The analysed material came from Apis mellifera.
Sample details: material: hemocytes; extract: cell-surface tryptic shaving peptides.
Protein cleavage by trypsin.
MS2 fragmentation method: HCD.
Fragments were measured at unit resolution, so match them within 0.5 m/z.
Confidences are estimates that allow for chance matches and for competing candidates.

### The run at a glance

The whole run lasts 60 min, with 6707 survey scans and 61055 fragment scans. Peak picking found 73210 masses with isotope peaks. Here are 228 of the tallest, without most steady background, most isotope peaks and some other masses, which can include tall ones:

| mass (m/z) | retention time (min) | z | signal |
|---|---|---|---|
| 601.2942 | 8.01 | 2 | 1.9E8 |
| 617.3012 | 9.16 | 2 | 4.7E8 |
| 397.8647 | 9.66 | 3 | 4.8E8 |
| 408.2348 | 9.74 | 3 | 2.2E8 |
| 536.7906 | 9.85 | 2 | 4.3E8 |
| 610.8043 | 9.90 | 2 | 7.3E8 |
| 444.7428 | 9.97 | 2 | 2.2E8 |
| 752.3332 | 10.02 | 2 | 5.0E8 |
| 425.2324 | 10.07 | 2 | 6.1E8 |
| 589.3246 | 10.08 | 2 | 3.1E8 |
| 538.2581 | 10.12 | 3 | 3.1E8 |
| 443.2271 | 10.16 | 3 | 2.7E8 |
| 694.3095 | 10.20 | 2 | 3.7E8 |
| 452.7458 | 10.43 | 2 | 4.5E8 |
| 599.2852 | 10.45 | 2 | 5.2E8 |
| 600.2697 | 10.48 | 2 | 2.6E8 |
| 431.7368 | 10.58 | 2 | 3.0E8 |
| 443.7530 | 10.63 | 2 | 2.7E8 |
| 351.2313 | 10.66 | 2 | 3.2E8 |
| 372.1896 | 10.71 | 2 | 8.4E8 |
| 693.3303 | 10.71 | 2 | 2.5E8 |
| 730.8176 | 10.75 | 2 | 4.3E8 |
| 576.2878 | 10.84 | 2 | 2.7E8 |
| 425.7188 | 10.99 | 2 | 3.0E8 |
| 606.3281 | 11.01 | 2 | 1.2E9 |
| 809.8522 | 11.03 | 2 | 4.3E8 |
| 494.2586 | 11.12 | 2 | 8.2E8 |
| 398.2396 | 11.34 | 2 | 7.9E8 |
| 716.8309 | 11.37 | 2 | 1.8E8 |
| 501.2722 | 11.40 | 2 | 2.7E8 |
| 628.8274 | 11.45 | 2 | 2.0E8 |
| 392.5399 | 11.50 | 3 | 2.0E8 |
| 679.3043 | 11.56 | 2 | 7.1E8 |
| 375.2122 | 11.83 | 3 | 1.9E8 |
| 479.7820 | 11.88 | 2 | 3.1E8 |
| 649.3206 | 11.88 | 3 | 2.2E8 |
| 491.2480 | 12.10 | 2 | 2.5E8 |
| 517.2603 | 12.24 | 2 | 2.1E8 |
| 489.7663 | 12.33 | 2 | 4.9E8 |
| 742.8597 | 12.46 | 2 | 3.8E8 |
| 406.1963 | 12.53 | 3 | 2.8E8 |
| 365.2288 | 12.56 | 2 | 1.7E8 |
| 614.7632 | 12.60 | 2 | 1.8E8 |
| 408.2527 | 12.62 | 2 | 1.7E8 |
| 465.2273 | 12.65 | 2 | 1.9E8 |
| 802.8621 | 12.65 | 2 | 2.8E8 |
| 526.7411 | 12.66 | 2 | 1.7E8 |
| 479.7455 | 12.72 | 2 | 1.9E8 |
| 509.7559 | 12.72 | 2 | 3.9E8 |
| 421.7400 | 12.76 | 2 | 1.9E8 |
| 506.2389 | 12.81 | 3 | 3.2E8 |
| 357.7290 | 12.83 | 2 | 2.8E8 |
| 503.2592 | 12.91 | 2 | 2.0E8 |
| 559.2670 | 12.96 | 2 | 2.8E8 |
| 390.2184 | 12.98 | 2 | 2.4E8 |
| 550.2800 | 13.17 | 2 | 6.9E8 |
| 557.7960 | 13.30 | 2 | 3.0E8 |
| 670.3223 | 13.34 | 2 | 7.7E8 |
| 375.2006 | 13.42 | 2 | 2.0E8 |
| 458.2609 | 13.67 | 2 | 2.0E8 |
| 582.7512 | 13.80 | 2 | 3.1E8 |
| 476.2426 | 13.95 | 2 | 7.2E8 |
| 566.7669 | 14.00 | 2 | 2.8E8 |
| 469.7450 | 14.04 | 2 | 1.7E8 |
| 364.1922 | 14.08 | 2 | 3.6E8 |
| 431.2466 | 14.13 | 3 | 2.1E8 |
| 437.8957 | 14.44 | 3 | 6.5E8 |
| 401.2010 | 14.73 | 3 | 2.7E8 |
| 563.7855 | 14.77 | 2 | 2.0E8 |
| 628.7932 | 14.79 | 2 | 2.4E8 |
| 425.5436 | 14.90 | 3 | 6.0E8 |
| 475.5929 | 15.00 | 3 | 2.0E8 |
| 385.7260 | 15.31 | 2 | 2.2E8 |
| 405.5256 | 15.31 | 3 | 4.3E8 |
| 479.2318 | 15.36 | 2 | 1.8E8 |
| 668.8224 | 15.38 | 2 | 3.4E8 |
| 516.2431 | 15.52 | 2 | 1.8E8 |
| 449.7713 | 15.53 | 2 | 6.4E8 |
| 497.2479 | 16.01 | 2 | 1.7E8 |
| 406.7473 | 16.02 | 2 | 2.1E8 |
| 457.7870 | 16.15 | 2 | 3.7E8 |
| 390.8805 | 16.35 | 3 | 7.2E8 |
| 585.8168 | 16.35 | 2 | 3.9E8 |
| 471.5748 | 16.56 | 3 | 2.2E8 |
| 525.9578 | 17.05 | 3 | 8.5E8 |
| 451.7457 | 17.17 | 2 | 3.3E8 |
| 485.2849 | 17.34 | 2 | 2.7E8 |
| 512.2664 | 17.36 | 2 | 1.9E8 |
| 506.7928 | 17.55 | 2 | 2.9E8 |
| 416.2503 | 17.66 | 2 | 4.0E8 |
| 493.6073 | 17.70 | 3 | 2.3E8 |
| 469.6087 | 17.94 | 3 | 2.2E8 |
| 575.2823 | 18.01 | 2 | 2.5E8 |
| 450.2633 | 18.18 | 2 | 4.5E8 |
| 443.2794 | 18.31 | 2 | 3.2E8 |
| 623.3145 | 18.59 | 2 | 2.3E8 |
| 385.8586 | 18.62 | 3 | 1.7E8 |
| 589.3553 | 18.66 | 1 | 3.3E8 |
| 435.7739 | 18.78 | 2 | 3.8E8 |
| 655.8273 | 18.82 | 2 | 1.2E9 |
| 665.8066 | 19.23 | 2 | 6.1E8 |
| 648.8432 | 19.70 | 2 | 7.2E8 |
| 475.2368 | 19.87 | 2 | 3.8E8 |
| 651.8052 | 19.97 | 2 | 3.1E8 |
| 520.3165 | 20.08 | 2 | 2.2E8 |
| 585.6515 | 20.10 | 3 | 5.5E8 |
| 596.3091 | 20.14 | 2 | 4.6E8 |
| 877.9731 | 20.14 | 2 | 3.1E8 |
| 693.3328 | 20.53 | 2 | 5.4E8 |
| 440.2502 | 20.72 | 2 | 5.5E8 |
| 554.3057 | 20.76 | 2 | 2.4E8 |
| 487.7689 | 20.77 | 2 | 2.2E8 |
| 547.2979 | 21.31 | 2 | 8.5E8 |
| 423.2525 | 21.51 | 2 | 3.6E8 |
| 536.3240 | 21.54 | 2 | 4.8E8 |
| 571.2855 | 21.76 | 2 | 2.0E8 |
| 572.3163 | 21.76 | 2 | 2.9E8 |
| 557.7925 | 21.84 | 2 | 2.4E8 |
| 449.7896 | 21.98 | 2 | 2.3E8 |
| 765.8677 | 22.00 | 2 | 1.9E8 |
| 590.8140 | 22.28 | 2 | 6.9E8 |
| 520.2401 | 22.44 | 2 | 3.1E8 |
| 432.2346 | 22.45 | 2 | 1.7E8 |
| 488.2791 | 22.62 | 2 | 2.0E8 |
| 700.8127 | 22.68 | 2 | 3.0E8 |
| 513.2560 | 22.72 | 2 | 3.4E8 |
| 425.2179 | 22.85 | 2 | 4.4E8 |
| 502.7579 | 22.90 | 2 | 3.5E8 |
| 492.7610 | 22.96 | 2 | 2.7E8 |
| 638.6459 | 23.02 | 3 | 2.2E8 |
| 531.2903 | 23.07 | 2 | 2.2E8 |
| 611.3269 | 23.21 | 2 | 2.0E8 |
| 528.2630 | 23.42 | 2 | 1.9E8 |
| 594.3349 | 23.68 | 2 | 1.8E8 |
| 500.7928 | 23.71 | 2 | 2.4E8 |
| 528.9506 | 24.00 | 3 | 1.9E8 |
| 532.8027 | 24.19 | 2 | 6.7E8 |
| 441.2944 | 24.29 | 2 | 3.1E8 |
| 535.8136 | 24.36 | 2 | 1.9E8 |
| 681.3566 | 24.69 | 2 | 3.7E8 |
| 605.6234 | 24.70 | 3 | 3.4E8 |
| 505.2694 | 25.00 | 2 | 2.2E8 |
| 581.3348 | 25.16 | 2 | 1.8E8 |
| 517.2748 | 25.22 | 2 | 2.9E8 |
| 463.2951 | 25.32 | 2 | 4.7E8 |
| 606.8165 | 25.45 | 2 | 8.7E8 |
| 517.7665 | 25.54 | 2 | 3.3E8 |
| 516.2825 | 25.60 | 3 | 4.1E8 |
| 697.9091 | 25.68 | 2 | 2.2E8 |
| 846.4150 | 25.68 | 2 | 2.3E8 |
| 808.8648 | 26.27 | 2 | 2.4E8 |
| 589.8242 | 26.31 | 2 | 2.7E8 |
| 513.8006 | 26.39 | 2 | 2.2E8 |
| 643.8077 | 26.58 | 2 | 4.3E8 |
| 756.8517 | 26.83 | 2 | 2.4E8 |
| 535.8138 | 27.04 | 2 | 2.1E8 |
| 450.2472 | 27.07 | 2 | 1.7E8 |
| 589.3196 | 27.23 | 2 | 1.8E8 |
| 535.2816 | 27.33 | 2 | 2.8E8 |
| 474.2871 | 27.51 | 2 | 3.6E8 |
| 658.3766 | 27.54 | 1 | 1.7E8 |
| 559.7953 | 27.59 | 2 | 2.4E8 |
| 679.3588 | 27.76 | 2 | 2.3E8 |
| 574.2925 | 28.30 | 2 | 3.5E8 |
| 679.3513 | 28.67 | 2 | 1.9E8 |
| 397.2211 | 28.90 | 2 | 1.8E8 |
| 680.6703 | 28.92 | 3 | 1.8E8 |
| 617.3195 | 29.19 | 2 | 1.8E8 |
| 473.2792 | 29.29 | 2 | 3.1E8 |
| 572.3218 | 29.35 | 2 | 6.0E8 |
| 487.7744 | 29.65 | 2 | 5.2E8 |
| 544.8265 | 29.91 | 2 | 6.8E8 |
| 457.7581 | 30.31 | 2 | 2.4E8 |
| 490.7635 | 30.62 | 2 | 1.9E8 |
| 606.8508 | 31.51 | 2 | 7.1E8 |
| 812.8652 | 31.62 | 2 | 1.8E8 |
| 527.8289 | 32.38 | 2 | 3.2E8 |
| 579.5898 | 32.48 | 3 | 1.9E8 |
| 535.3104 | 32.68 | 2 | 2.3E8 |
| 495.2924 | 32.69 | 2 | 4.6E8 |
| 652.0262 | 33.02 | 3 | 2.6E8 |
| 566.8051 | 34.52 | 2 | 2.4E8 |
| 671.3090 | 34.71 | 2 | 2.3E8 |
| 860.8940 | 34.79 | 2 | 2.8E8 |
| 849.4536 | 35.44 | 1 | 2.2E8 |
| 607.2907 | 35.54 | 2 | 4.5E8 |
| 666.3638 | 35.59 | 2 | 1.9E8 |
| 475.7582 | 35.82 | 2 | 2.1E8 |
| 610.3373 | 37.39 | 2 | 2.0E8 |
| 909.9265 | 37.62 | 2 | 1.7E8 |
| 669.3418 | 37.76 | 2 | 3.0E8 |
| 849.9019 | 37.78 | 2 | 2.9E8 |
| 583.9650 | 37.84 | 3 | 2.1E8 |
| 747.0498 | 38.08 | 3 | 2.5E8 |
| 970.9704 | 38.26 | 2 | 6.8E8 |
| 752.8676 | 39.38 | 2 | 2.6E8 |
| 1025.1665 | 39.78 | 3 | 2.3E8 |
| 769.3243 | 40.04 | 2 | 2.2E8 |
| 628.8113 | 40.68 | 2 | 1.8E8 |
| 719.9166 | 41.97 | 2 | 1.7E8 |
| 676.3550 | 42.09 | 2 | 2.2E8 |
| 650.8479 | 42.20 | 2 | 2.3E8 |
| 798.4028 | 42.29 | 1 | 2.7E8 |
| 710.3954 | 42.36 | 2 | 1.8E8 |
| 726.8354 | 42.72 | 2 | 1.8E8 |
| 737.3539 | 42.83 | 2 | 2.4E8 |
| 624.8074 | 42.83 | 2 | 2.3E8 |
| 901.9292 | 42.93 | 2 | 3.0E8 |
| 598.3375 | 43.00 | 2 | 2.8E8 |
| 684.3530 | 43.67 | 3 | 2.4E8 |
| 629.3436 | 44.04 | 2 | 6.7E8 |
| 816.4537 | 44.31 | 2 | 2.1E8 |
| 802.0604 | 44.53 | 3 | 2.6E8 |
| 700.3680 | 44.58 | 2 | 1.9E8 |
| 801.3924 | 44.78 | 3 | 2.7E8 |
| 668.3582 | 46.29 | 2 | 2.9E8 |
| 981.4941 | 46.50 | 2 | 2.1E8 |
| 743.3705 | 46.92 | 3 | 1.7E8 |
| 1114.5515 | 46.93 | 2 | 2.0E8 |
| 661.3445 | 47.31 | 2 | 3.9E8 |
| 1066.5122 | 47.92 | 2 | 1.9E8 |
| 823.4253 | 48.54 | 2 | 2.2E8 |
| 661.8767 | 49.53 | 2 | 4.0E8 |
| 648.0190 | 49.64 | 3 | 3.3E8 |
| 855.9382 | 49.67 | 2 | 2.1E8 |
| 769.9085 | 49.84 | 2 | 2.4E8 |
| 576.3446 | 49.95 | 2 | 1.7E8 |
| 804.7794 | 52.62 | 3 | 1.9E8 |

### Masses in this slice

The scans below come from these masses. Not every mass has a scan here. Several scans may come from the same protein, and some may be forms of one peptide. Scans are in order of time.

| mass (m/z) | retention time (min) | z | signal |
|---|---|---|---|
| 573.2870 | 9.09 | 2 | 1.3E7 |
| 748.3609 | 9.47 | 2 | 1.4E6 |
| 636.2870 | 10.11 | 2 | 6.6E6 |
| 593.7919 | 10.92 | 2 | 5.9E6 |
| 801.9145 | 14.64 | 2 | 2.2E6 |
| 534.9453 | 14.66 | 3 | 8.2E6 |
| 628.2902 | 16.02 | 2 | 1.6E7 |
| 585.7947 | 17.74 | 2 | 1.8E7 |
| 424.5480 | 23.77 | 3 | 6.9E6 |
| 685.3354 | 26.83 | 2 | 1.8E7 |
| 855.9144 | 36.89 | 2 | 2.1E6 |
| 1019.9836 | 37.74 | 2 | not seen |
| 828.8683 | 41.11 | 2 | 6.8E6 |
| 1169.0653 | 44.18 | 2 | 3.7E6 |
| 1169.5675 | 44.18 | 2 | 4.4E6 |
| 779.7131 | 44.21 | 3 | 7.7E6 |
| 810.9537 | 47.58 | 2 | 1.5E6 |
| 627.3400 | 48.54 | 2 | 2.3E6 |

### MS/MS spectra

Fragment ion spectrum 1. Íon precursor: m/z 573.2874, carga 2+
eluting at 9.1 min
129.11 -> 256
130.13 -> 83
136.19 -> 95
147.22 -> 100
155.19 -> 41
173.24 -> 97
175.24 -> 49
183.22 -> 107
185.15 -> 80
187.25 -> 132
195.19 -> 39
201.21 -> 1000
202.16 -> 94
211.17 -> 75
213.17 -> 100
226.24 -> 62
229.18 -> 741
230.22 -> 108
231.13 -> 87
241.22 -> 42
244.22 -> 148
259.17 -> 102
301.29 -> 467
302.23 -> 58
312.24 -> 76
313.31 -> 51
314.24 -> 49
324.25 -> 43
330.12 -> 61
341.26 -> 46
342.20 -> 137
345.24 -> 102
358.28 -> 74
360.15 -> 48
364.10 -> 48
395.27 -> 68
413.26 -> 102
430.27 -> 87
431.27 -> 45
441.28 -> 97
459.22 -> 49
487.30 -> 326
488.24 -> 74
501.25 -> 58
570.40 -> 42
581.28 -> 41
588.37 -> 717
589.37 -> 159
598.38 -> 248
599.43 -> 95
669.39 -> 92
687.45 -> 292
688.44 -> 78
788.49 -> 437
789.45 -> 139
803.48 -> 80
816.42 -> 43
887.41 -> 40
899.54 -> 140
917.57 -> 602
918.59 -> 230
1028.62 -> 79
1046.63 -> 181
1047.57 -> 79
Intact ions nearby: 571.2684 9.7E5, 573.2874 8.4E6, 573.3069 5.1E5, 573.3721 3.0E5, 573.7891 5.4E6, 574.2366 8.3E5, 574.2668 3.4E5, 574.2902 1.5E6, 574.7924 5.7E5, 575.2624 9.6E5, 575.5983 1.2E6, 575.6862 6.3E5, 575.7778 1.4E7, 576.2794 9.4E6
Matched peaks: y1 = 147.22 | y2 = 244.22 | y3 = 301.29 | y4 = 430.27 | y5 = 487.30 | y6 = 588.37 | y7 = 687.45 | y8 = 788.49 | y9 = 917.57 | y10 = 1046.63 | b2 = 229.18 | b3 = 358.28 | y1-H2O = 129.11 | y2-H2O = 226.24 | y4-NH3 = 413.26 | y6-H2O = 570.40 | y7-H2O = 669.39 | y9-H2O = 899.54 | y10-H2O = 1028.62 | b2-H2O = 211.17 | b4-H2O = 441.28 | a2 = 201.21 | y5 isotope = 488.24 | y6 isotope = 589.37 | y8 isotope = 789.45 | y9 isotope = 918.59 | y10 isotope = 1047.57
Shortlist:
  VEETVTGEGPK, probability 0.99

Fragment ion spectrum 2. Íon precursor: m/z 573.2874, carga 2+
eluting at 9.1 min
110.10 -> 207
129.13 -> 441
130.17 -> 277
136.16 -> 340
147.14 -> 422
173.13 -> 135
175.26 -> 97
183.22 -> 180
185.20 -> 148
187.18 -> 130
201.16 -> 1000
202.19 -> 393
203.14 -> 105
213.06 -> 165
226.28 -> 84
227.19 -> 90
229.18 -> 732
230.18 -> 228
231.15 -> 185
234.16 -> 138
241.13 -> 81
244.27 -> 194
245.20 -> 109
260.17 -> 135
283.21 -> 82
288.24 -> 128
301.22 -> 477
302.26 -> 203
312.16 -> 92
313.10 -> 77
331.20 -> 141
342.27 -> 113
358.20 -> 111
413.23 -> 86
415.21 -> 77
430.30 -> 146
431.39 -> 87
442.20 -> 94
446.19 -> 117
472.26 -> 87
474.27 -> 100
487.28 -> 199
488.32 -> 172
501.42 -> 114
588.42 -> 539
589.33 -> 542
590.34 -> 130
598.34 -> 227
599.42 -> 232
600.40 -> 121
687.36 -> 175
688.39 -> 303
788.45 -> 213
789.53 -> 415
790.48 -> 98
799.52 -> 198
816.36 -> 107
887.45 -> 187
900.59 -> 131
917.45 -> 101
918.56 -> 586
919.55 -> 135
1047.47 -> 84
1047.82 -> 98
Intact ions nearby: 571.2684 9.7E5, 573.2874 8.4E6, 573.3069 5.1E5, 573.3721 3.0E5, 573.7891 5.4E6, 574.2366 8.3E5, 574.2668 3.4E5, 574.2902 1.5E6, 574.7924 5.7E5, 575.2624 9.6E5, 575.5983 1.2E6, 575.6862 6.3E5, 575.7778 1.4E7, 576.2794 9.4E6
Same precursor as scan 1 and at about the same time. Shared peaks include scan 1's y1, y3, y4, y5, y6, y7, y8 and y9.
Matched peaks: y1 = 147.14 | y3 = 301.22 | y4 = 430.30 | y5 = 487.28 | y6 = 588.42 | y7 = 687.36 | y8 = 788.45 | y9 = 917.45 | b2 = 229.18 | b3 = 358.20 | y1-H2O = 129.13 | y2-H2O = 226.28 | y2-NH3 = 227.19 | y3-H2O = 283.21 | y4-NH3 = 413.23 | a2 = 201.16 | y2 or y5++ = 244.27
Shortlist:
  VEETVTGEGPK, probability 0.99

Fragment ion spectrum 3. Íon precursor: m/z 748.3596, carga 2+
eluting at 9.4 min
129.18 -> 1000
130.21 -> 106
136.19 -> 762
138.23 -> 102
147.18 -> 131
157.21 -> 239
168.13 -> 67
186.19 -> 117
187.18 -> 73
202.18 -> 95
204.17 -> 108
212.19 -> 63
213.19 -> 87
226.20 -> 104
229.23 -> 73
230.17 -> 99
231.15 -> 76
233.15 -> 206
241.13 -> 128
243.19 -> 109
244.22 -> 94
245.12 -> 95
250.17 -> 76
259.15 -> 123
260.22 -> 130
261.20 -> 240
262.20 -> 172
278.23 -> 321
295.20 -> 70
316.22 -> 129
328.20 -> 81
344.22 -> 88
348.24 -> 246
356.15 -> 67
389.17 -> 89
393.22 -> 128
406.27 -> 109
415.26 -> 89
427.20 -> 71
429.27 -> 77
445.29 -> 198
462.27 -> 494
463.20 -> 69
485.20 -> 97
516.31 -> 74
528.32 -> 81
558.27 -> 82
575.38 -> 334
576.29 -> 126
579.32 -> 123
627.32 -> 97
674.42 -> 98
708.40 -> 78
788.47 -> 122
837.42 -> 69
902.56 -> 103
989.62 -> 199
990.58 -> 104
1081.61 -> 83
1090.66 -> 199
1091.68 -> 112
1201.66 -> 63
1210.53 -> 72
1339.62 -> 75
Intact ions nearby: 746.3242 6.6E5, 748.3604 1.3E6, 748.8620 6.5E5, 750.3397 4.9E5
Matched peaks: y1 = 147.18 | y2 = 261.20 | y3 = 348.24 | y4 = 462.27 | y5 = 575.38 | y6 = 674.42 | y7 = 788.47 | y8 = 902.56 | y9 = 989.62 | y10 = 1090.66 | b2 = 278.23 | b3 = 406.27 | b6 = 708.40 | y1-H2O = 129.18 | y2-H2O = 243.19 | y4-NH3 = 445.29 | y5-NH3 = 558.27 | y11-NH3 = 1201.66 | b2-H2O = 260.22 | b3-NH3 = 389.17 | a2 = 250.17 | y4 isotope = 463.20 | y9 isotope = 990.58 | y10 isotope = 1091.68
Shortlist:
  YNQTSNNVINSNK, probability 0.99

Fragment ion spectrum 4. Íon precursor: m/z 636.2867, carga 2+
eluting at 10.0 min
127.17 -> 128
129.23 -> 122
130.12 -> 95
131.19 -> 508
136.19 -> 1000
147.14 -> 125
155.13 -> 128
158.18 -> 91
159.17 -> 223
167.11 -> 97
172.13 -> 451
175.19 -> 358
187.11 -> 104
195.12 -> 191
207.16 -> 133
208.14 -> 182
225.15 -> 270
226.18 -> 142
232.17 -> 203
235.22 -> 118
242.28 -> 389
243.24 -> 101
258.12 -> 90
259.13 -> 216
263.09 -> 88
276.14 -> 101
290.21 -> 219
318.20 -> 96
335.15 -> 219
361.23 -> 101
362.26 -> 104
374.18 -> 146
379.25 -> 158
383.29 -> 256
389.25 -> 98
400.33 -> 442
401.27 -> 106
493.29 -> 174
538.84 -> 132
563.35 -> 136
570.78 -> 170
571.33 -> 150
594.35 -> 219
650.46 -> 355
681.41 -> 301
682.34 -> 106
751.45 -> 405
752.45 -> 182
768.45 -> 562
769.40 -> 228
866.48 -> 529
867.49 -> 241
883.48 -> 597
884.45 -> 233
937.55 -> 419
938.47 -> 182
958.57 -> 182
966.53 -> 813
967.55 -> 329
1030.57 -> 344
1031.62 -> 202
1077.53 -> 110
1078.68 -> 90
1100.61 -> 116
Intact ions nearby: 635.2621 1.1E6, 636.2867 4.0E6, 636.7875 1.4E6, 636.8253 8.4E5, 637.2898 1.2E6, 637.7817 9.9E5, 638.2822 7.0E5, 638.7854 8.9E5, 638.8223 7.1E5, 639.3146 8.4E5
Matched peaks: y1 = 175.19 | y2 = 232.17 | y3 = 379.25 | y4 = 493.29 | y5 = 594.35 | y6 = 681.41 | y7 = 768.45 | y8 = 883.48 | y9 = 1030.57 | b2 = 242.28 | b3 = 389.25 | y1-NH3 = 158.18 | y3-NH3 = 362.26 | y8-NH3 = 866.48 | b2-NH3 = 225.15 | a5 = 563.35 | a3 or y3-H2O = 361.23 | y7-NH3 or a7 = 751.45 | y6 isotope = 682.34 | y7 isotope = 769.40 | y8-NH3 isotope = 867.49 | y8 isotope = 884.45 | y9 isotope = 1031.62
Shortlist:
  IQM[Oxidation]DSSTNFGR, probability 0.99

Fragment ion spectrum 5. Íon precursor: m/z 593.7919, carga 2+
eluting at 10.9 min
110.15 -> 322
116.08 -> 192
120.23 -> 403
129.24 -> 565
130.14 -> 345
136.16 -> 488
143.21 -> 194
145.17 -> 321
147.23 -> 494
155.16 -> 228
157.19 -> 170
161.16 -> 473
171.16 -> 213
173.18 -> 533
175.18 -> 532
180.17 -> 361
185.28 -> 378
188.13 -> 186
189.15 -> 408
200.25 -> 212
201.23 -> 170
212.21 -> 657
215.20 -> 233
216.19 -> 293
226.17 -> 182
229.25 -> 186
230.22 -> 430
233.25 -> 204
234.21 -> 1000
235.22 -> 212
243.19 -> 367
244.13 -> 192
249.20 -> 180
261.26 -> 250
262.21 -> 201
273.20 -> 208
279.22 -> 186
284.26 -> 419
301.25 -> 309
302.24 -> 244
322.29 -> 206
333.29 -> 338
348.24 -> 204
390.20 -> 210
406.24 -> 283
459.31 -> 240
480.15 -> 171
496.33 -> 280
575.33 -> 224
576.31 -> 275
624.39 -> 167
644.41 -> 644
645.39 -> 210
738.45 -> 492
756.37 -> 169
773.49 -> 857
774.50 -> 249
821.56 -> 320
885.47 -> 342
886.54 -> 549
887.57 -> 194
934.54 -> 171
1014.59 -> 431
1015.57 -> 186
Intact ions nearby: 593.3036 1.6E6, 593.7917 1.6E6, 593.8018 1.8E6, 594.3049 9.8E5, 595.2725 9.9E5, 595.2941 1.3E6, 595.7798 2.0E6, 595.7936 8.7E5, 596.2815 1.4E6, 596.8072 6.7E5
Matched peaks: y1 = 147.23 | y2 = 234.21 | y3 = 333.29 | y4 = 496.33 | y5 = 624.39 | y6 = 738.45 | y7 = 885.47 | b2 = 189.15 | b3 = 302.24 | y1-H2O = 129.24 | y2-H2O = 216.19 | b2-H2O = 171.16 | b3-H2O = 284.26 | a2 = 161.16 | immonium Y = 136.16
Shortlist:
  TSLM[Oxidation]NQYVSK, probability 0.99

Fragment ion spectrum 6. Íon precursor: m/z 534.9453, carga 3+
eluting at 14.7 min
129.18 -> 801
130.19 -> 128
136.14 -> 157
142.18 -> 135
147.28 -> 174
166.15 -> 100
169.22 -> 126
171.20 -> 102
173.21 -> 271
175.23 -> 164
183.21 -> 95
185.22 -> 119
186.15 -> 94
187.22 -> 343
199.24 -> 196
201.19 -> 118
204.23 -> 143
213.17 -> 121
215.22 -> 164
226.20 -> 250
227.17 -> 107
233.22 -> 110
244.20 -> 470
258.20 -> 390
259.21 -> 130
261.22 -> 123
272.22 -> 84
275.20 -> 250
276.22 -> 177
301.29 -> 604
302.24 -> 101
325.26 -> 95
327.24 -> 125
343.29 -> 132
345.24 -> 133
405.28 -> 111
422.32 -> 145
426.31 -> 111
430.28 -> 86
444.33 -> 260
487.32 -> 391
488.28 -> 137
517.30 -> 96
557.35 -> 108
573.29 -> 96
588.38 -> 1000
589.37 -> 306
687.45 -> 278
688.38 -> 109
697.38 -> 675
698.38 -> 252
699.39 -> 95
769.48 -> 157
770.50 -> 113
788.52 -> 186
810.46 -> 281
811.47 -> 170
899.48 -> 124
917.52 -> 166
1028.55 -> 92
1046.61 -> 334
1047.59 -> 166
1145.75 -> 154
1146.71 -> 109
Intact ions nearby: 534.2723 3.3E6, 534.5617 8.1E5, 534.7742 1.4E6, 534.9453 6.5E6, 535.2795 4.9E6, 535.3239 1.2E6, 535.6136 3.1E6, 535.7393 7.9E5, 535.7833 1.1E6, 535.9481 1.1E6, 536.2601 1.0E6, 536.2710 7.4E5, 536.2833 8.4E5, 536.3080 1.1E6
Relative to scan 1, the neutral mass is about 457.25 Da heavier. Recurring here: that scan's y3, y4, y5, y6, y7, y8, y9 and y10.
Matched peaks: y1 = 147.28 | y2 = 244.20 | y3 = 301.29 | y4 = 430.28 | y5 = 487.32 | y6 = 588.38 | y7 = 687.45 | y8 = 788.52 | y9 = 917.52 | y10 = 1046.61 | y11++ = 573.29 | b2 = 215.22 | b5 = 557.35 | y1-H2O = 129.18 | y2-H2O = 226.20 | a2 = 187.22 | y9-H2O or b8-NH3 = 899.48 | y5 isotope = 488.28 | y6 isotope = 589.37 | y7 isotope = 688.38 | y10 isotope = 1047.59
Shortlist:
  ITDKVEETVTGEGPK, probability 0.99

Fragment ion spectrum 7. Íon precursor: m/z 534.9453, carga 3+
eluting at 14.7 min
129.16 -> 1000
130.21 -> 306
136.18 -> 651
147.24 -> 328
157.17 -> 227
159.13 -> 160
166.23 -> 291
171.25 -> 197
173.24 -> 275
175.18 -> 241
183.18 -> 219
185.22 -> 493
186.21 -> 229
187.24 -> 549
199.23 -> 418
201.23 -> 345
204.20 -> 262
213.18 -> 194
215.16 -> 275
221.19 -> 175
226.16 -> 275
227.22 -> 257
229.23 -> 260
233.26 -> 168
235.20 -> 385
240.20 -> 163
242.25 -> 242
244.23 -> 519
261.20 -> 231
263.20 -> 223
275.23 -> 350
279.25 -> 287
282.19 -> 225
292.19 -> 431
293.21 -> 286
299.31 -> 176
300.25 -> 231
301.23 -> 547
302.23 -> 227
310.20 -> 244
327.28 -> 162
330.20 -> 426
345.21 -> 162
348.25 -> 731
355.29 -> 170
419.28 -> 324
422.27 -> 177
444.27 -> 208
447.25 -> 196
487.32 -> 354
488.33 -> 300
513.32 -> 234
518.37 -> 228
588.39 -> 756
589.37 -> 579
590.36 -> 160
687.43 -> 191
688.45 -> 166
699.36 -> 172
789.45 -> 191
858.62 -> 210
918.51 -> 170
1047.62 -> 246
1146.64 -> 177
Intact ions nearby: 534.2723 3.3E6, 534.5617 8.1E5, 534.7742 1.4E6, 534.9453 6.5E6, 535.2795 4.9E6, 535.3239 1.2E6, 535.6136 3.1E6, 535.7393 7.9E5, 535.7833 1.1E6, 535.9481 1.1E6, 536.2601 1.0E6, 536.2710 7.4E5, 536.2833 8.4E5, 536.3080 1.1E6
Same precursor as scan 6 and at about the same time. Shared peaks include scan 6's b2, y1, y2, y3, y5, y6 and y7.
Matched peaks: y1 = 147.24 | y2 = 244.23 | y3 = 301.23 | y5 = 487.32 | y6 = 588.39 | y7 = 687.43 | b2 = 215.16 | b3 = 330.20 | b5++ = 279.25 | y1-H2O = 129.16 | y2-H2O = 226.16 | a2 = 187.24
Shortlist:
  ITDKVEETVTGEGPK, probability 0.99

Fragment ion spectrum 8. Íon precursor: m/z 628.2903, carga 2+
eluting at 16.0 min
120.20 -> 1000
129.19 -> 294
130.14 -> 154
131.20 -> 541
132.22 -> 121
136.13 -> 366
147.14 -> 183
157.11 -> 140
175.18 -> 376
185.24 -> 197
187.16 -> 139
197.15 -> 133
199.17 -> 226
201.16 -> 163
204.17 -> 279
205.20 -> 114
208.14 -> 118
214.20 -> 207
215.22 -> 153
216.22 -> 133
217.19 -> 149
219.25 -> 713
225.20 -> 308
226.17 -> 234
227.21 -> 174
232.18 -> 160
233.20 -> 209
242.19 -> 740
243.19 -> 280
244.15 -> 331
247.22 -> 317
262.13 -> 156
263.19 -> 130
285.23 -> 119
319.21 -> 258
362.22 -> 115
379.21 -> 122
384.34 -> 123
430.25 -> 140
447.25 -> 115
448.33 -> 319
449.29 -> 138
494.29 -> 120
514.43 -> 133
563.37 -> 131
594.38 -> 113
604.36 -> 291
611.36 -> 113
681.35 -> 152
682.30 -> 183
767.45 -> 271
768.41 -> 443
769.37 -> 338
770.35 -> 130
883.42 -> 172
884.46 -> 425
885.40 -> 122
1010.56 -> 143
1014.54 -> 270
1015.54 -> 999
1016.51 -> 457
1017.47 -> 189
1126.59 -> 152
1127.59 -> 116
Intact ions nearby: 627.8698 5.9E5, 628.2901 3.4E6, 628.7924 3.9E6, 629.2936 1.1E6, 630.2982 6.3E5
Against scan 4, this peptide measures about 15.99 Da lighter. Shared peaks include scan 4's b2, y1, y2, y3, y5, y6, y7 and y8. Shifted by that mass: that scan's y9 to 1014.54.
Matched peaks: y1 = 175.18 | y2 = 232.18 | y3 = 379.21 | y5 = 594.38 | y6 = 681.35 | y7 = 768.41 | y8 = 883.42 | y9 = 1014.54 | b2 = 242.19 | y1-H2O = 157.11 | y3-NH3 = 362.22 | b2-NH3 = 225.20 | a2 or y2-H2O = 214.20 | immonium F = 120.20
Shortlist:
  IQMDSSTNFGR, probability 0.99

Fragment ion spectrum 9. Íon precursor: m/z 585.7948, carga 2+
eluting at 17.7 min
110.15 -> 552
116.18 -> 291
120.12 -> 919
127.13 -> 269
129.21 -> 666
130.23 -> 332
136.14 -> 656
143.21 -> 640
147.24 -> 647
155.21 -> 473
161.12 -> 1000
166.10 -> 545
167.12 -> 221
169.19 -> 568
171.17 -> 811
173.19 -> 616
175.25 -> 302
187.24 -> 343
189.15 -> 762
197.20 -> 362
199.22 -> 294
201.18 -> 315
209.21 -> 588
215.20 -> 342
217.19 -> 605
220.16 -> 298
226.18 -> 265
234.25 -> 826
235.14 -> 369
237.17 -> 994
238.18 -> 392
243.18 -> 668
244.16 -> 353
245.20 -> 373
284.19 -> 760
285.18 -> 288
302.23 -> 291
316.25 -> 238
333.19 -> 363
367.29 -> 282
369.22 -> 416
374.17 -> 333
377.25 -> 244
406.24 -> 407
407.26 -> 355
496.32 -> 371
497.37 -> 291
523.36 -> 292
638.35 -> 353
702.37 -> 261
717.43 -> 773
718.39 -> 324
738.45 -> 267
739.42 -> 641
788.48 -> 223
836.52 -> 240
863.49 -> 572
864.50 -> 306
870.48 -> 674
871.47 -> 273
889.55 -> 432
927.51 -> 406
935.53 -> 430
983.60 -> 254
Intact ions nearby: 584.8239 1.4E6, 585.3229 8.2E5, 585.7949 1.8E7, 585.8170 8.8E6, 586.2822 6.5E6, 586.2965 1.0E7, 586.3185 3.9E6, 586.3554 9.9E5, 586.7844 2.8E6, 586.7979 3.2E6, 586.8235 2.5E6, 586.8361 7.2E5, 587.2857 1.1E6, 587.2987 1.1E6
Compared with scan 5, the neutral mass is about 15.99 Da lighter. Shared peaks include that scan's b2, b3, y1, y2, y3, y4 and y6.
Matched peaks: y1 = 147.24 | y2 = 234.25 | y3 = 333.19 | y4 = 496.32 | y6 = 738.45 | b2 = 189.15 | b3 = 302.23 | y1-H2O = 129.21 | y3-NH3 = 316.25 | b2-H2O = 171.17 | b3-H2O = 284.19 | a2 = 161.12 | immonium Y = 136.14
Shortlist:
  TSLMNQYVSK, probability 0.99

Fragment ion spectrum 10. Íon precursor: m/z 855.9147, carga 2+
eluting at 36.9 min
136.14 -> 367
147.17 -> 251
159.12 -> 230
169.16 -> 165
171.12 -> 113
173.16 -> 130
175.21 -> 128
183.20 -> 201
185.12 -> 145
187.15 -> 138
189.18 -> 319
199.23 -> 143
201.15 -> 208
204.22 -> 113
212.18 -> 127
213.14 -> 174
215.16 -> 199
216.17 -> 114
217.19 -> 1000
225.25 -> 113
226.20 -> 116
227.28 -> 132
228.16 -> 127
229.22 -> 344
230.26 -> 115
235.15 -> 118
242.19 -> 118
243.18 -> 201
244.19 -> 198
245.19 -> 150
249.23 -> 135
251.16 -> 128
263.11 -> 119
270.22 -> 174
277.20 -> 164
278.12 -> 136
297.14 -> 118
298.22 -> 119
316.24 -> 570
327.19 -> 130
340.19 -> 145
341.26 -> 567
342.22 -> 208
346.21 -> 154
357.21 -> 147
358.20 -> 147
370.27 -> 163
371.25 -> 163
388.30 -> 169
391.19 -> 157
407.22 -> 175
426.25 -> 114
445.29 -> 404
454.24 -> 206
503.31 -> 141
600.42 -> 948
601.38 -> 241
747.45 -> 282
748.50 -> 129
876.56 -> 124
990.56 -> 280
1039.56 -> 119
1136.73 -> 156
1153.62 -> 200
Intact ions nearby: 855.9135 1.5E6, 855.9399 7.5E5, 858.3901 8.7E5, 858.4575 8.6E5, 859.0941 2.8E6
Matched peaks: y1 = 147.17 | y3 = 388.30 | y4 = 503.31 | y5 = 600.42 | y6 = 747.45 | y7 = 876.56 | y8 = 990.56 | y9 = 1153.62 | b2 = 217.19 | b3 = 316.24 | b4 = 445.29 | y2-H2O = 242.19 | y3-H2O = 370.27 | y3-NH3 = 371.25 | b2-H2O = 199.23 | b3-H2O = 298.22 | a2 = 189.18 | immonium Y = 136.14 | y5 isotope = 601.38 | y6 isotope = 748.50
Shortlist:
  SEVELYNEFPDQIK, probability 0.99

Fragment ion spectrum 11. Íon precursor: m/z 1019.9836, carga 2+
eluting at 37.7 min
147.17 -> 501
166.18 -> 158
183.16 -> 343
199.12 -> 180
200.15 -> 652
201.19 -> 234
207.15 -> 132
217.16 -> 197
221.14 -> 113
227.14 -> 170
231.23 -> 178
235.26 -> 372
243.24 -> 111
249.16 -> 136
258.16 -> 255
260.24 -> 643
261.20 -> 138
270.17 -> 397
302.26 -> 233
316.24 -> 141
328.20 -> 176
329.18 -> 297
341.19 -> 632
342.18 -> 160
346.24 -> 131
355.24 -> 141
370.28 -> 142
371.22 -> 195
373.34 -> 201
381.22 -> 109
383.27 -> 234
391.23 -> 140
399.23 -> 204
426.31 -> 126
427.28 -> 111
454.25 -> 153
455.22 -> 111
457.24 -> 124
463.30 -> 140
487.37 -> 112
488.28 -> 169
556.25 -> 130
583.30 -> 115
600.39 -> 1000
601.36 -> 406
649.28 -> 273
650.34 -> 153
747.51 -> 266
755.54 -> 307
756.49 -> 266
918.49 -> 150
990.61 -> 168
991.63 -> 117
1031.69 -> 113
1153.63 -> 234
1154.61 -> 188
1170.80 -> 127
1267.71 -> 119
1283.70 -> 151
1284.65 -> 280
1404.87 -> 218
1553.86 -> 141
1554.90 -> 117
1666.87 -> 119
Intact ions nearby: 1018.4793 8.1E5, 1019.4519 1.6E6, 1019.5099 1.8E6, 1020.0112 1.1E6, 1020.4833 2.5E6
Relative to scan 10, the neutral mass is about 328.14 Da heavier. Recurring here: that scan's y1, y5, y6, y8 and y9.
Matched peaks: y1 = 147.17 | y2 = 260.24 | y5 = 600.39 | y6 = 747.51 | y8 = 990.61 | y9 = 1153.63 | b2 = 200.15 | b3 = 329.18 | y2-NH3 = 243.24 | y3-H2O = 370.28 | y3-NH3 = 371.22 | y5-NH3 = 583.30 | b2-NH3 = 183.16 | b4-NH3 = 399.23 | y5 isotope = 601.36 | y8 isotope = 991.63 | y9 isotope = 1154.61
Shortlist:
  AQESEVELYNEFPDQIK, probability 0.99

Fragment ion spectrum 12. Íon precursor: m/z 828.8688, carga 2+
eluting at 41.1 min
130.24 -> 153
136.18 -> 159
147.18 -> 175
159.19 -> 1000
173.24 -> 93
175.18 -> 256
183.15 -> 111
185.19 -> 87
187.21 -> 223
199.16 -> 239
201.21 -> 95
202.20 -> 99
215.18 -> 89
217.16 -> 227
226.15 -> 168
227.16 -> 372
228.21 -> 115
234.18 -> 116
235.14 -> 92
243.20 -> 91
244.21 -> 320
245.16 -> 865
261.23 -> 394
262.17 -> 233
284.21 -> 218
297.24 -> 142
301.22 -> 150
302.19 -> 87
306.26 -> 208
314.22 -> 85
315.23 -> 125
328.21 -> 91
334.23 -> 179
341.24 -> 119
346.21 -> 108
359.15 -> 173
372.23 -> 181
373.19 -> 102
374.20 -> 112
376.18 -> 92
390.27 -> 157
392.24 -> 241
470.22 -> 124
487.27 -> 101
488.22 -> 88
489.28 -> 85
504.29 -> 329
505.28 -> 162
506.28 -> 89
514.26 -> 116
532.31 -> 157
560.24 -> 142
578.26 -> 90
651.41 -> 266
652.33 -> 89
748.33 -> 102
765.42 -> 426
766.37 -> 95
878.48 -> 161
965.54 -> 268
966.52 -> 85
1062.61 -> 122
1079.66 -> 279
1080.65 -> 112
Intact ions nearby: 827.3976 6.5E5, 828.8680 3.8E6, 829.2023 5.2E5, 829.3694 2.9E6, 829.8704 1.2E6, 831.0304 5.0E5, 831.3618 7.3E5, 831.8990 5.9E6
Matched peaks: y1 = 147.18 | y2 = 261.23 | y3 = 390.27 | y4 = 504.29 | y5 = 651.41 | y6 = 765.42 | y7 = 878.48 | y8 = 965.54 | y9 = 1079.66 | b2 = 245.16 | b3 = 392.24 | b4 = 578.26 | y2-H2O = 243.20 | y2-NH3 = 244.21 | y3-H2O = 372.23 | y4-NH3 = 487.27 | b2-H2O = 227.16 | b3-H2O = 374.20 | b4-H2O = 560.24 | a2 = 217.16 | immonium W = 159.19 | y5 isotope = 652.33 | y6 isotope = 766.37 | y8 isotope = 966.52 | y9 isotope = 1080.65
Shortlist:
  EDFWNSINFNENK, probability 0.99

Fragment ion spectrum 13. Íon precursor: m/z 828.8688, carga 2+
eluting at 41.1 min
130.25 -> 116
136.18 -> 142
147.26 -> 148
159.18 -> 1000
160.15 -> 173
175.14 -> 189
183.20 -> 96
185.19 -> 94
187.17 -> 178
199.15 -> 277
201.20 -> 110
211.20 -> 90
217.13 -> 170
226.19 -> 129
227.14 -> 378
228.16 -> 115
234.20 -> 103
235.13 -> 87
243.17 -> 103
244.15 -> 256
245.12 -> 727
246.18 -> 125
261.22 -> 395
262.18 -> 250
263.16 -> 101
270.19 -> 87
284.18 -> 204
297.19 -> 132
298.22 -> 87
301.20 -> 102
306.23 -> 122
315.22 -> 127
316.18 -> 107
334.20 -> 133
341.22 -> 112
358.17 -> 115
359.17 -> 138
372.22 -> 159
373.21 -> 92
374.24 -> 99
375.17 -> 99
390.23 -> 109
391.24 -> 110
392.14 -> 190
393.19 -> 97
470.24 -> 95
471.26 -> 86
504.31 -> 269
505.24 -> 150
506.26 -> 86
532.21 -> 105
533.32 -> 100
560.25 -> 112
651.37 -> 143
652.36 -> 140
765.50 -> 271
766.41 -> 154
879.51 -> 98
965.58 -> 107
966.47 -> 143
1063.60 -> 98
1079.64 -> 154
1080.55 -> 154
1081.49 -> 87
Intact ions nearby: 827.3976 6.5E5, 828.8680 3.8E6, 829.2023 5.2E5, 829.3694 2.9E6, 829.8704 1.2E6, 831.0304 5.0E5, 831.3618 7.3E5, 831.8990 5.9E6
Same precursor as scan 12 and at about the same time. Shared peaks include that scan's y1, y2, y3, y4, y5, y6, y8 and y9.
Matched peaks: y1 = 147.26 | y2 = 261.22 | y3 = 390.23 | y4 = 504.31 | y5 = 651.37 | y6 = 765.50 | y8 = 965.58 | y9 = 1079.64 | b2 = 245.12 | b3 = 392.14 | y2-H2O = 243.17 | y2-NH3 = 244.15 | y3-H2O = 372.22 | b2-H2O = 227.14 | b3-H2O = 374.24 | b4-H2O = 560.25 | a2 = 217.13 | immonium W = 159.18 | y6 isotope = 766.41
Shortlist:
  EDFWNSINFNENK, probability 0.99

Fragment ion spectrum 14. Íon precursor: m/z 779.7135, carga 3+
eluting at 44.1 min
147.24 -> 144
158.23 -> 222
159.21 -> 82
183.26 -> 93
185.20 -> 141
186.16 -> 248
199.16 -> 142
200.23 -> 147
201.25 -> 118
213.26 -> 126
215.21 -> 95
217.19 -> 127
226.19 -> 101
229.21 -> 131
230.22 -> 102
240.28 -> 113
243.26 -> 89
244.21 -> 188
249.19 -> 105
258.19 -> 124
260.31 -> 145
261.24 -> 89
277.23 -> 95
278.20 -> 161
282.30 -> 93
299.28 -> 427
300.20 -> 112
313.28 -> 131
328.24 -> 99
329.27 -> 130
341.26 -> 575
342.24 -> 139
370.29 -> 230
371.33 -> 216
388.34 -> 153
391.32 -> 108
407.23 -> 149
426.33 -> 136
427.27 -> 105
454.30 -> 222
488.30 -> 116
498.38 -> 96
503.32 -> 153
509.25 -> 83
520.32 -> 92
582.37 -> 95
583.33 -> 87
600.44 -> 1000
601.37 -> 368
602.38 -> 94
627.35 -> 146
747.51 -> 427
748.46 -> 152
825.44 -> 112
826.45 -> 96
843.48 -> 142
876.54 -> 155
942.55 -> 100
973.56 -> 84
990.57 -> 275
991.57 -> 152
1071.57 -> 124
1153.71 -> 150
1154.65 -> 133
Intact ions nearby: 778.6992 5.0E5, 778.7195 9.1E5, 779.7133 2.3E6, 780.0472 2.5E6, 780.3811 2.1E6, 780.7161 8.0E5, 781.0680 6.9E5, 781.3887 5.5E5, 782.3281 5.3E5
Relative to scan 11, the neutral mass is about 298.17 Da heavier. Recurring here: that scan's y1, y2, y5, y6, y8 and y9. Moved by the same mass: that scan's b2 to 498.38 (b5 here), b3 to 627.35 (b6 here).
Matched peaks: y1 = 147.24 | y2 = 260.31 | y3 = 388.34 | y4 = 503.32 | y5 = 600.44 | y6 = 747.51 | y7 = 876.54 | y8 = 990.57 | y9 = 1153.71 | b2 = 186.16 | b3 = 299.28 | b4 = 370.29 | b5 = 498.38 | b6 = 627.35 | b8 = 843.48 | b9 = 942.55 | b10 = 1071.57 | y2-NH3 = 243.26 | y5-H2O = 582.37 | y8-NH3 = 973.56 | b8-H2O = 825.44 | a2 = 158.23 | y5 isotope = 601.37 | y6 isotope = 748.46 | y8 isotope = 991.57 | y9 isotope = 1154.65
Shortlist:
  NALAQESEVELYNEFPDQIK, probability 0.99

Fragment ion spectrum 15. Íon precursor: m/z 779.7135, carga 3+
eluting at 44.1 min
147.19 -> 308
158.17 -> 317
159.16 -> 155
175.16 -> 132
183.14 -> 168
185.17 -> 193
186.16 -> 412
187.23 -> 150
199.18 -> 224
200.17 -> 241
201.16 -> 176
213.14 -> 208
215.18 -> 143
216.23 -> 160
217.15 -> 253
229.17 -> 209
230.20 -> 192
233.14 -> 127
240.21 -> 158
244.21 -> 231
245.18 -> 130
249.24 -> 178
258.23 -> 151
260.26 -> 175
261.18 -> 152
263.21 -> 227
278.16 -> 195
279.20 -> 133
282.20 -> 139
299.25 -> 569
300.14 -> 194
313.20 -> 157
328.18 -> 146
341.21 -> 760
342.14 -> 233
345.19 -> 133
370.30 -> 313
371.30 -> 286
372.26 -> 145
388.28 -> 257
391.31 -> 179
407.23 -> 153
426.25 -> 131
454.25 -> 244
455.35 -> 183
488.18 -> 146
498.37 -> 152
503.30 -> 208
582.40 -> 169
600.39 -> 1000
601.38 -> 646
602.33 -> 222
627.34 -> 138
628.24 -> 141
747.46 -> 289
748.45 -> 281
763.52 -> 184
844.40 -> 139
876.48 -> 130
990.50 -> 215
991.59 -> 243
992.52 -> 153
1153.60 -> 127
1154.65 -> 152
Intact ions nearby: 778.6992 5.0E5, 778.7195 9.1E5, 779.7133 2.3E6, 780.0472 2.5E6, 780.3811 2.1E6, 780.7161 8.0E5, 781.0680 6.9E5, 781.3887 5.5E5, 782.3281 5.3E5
Same precursor as scan 14 and at about the same time. The peaks in common include that scan's y2, y3, y4, y5, y6, y7, y8 and y9.
Matched peaks: y1 = 147.19 | y2 = 260.26 | y3 = 388.28 | y4 = 503.30 | y5 = 600.39 | y6 = 747.46 | y7 = 876.48 | y8 = 990.50 | y9 = 1153.60 | b2 = 186.16 | b3 = 299.25 | b4 = 370.30 | b5 = 498.37 | b6 = 627.34 | y5-H2O = 582.40 | b3-NH3 = 282.20 | a2 = 158.17
Shortlist:
  NALAQESEVELYNEFPDQIK, probability 0.99

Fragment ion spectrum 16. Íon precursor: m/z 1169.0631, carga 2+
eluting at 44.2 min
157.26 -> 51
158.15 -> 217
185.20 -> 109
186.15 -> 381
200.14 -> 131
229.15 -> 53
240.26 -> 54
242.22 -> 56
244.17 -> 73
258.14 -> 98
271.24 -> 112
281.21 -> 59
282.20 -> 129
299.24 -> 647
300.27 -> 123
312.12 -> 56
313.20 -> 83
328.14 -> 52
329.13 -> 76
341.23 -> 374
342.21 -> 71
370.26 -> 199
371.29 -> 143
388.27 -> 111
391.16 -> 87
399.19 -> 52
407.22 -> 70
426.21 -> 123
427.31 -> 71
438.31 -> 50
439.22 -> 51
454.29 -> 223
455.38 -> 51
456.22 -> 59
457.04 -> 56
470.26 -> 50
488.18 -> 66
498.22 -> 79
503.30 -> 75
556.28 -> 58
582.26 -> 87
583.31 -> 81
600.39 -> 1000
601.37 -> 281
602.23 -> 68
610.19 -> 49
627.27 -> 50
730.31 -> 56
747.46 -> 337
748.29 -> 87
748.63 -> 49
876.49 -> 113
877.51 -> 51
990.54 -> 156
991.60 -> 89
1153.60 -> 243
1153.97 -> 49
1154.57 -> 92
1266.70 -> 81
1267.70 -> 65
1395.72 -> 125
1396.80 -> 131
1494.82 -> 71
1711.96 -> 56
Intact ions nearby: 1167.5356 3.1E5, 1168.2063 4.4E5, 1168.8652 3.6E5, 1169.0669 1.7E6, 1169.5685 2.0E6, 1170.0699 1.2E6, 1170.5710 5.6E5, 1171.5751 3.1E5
The same neutral mass as scan 14, at another charge and at about the same time. Shared peaks include that scan's b6, y3, y4, y5, y6, y7, y8 and y9.
Matched peaks: y3 = 388.27 | y4 = 503.30 | y5 = 600.39 | y6 = 747.46 | y7 = 876.49 | y8 = 990.54 | y9 = 1153.60 | y10 = 1266.70 | y11 = 1395.72 | y12 = 1494.82 | b2 = 186.15 | b3 = 299.24 | b4 = 370.26 | b5 = 498.22 | b6 = 627.27 | y2-H2O = 242.22 | b3-H2O = 281.21 | b3-NH3 = 282.20 | b6-NH3 = 610.19 | a2 = 158.15 | a3 = 271.24 | a5 = 470.26 | y5 isotope = 601.37 | y6 isotope = 748.29 | y7 isotope = 877.51 | y8 isotope = 991.60 | y10 isotope = 1267.70 | y11 isotope = 1396.80
Shortlist:
  NALAQESEVELYNEFPDQIK, probability 0.99

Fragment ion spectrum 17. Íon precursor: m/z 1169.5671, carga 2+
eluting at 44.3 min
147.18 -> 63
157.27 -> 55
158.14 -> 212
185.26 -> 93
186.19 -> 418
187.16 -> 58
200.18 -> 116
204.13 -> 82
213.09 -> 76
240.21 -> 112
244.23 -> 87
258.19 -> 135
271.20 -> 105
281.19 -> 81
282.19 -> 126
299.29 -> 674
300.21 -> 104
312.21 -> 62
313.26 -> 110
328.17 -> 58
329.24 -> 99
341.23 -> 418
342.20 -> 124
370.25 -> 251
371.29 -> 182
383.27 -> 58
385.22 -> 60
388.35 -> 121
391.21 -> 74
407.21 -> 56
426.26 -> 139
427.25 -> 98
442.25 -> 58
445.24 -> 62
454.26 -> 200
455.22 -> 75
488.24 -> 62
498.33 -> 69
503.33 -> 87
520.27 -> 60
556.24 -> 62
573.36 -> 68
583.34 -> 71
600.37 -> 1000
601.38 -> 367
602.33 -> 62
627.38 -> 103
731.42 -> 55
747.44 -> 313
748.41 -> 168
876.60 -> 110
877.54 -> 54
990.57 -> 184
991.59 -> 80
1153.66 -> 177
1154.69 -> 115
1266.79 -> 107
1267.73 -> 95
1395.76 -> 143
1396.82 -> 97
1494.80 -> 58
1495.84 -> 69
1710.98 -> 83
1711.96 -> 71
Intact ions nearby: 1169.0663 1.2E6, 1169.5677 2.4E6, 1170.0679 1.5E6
Matched peaks: y1 = 147.18 | y3 = 388.35 | y4 = 503.33 | y5 = 600.37 | y6 = 747.44 | y7 = 876.60 | y8 = 990.57 | y9 = 1153.66 | y10 = 1266.79 | y11 = 1395.76 | y12 = 1494.80 | y14 = 1710.98 | b2 = 186.19 | b3 = 299.29 | b4 = 370.25 | b5 = 498.33 | b6 = 627.38 | y5-NH3 = 583.34 | b3-H2O = 281.19 | b3-NH3 = 282.19 | a2 = 158.14 | a3 = 271.20 | y5 isotope = 601.38 | y6 isotope = 748.41 | y7 isotope = 877.54 | y8 isotope = 991.59 | y9 isotope = 1154.69 | y10 isotope = 1267.73 | y11 isotope = 1396.82 | y14 isotope = 1711.96
Shortlist:
  NALAQESEVELYNEFPDQIK via the M+1 peak, probability 0.99

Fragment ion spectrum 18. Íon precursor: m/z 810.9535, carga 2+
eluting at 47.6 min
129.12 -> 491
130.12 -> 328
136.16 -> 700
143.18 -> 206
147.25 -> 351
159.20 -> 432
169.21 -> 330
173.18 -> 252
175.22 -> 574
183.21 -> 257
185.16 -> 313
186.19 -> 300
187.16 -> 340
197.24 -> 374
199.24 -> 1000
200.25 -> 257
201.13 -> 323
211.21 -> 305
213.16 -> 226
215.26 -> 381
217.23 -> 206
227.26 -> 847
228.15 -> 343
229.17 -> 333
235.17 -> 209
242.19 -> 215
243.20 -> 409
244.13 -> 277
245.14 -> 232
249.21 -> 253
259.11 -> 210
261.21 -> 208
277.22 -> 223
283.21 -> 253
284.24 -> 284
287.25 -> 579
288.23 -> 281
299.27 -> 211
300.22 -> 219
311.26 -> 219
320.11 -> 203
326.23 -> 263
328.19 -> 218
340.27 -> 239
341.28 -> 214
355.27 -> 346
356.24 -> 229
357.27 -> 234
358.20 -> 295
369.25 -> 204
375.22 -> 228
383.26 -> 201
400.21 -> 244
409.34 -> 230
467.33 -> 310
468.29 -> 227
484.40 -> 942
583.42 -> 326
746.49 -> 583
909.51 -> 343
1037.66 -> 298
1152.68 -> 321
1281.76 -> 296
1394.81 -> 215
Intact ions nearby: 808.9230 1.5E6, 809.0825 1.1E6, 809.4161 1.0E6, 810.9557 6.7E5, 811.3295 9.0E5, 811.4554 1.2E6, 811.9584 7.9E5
Matched peaks: y1 = 175.22 | y2 = 288.23 | y4 = 484.40 | y5 = 583.42 | y6 = 746.49 | y7 = 909.51 | y8 = 1037.66 | y9 = 1152.68 | y10 = 1281.76 | y11 = 1394.81 | b2 = 227.26 | b3 = 340.27 | y3-H2O = 369.25 | y4-NH3 = 467.33 | a2 = 199.24 | immonium Y = 136.16
Shortlist:
  LLLEDQYYVPVLR, probability 0.99

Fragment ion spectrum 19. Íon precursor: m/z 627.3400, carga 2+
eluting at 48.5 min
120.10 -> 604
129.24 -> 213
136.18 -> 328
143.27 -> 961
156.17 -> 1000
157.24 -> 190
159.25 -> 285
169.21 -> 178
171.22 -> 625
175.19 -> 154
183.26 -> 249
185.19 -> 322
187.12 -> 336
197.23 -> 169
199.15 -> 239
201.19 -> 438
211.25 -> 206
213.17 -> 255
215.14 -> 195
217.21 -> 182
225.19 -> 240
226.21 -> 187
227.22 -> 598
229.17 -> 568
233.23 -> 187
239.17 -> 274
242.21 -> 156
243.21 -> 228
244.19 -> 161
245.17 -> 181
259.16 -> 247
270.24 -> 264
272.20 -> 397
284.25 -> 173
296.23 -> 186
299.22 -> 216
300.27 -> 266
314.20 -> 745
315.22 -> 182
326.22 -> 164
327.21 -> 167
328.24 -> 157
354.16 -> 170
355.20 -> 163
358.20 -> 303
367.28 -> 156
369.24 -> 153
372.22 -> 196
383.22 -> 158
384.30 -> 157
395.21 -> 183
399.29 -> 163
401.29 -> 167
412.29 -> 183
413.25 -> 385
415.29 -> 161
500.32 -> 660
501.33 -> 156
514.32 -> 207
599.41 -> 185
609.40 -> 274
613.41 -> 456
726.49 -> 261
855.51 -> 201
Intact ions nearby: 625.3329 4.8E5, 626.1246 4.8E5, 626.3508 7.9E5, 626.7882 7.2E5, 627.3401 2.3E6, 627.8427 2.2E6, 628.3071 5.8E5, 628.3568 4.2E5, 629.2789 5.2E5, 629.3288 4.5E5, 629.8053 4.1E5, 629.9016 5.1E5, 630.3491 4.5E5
Matched peaks: y1 = 156.17 | y2 = 227.22 | y3 = 314.20 | y4 = 413.25 | y5 = 500.32 | y6 = 613.41 | y7 = 726.49 | y8 = 855.51 | b2 = 171.22 | b3 = 270.24 | b4 = 399.29 | y3-H2O = 296.23 | a2 = 143.27 | a3 = 242.21 | y5 isotope = 501.33
Shortlist:
  GIVEELLSVSAH, probability 0.99

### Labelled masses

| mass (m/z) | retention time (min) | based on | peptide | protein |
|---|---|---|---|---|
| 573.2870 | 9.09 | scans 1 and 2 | VEETVTGEGPK | FUN14 domain-containing protein 1 isoform X1 (A0A7M7GAA5) |
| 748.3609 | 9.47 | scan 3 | YNQTSNNVINSNK | Ankyrin repeat and LEM domain-containing protein 2 isoform X1 (A0A7M7GXJ2) |
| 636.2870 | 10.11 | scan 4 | IQM[Oxidation]DSSTNFGR | Jhe |
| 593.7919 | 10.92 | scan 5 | TSLM[Oxidation]NQYVSK | Ras-related protein Rab-7a (A0A7M7LKD3) |
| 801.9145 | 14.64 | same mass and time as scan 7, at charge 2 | ITDKVEETVTGEGPK | FUN14 domain-containing protein 1 isoform X1 (A0A7M7GAA5) |
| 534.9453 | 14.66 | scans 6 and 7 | ITDKVEETVTGEGPK | FUN14 domain-containing protein 1 isoform X1 (A0A7M7GAA5) |
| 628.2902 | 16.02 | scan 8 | IQMDSSTNFGR | Jhe |
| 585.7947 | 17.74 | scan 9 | TSLMNQYVSK | Ras-related protein Rab-7a (A0A7M7LKD3) |
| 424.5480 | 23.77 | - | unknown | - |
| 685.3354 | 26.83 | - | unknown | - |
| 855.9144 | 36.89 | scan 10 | SEVELYNEFPDQIK | Ras-related protein Rab-7a (A0A7M7LKD3) |
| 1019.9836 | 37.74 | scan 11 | AQESEVELYNEFPDQIK | Ras-related protein Rab-7a (A0A7M7LKD3) |
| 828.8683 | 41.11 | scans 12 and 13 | EDFWNSINFNENK | Jhe |
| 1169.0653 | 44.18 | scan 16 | NALAQESEVELYNEFPDQIK | Ras-related protein Rab-7a (A0A7M7LKD3) |
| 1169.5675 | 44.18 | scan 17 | NALAQESEVELYNEFPDQIK via the M+1 peak | Ras-related protein Rab-7a (A0A7M7LKD3) |
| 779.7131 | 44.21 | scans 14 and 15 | NALAQESEVELYNEFPDQIK | Ras-related protein Rab-7a (A0A7M7LKD3) |
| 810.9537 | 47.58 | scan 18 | LLLEDQYYVPVLR | Ankyrin repeat and LEM domain-containing protein 2 isoform X1 (A0A7M7GXJ2) |
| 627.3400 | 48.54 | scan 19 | GIVEELLSVSAH | WD repeat-containing protein 75 (A0A7M7GRM7) |

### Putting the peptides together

- Scans 1, 2, 6 and 7: 2 peptides of FUN14 domain-containing protein 1 isoform X1 (412864, A0A7M7GAA5). These scans cover residues 120-134 of its 200 residues.
- Scans 3 and 18: 2 peptides of Ankyrin repeat and LEM domain-containing protein 2 isoform X1 (100577386, A0A7M7GXJ2). These scans cover residues 278-290 and 433-445 of its 573 residues.
- Scans 4, 8, 12 and 13: 2 peptides of Carboxylic ester hydrolase (Jhe, Q76LA5). These scans cover residues 533-556 of its 567 residues.
- Scans 5, 9, 10, 11, 14, 15, 16 and 17: 4 peptides of Ras-related protein Rab-7a (LOC724873, A0A7M7LKD3). These scans cover residues 22-31 and 172-191 of its 207 residues.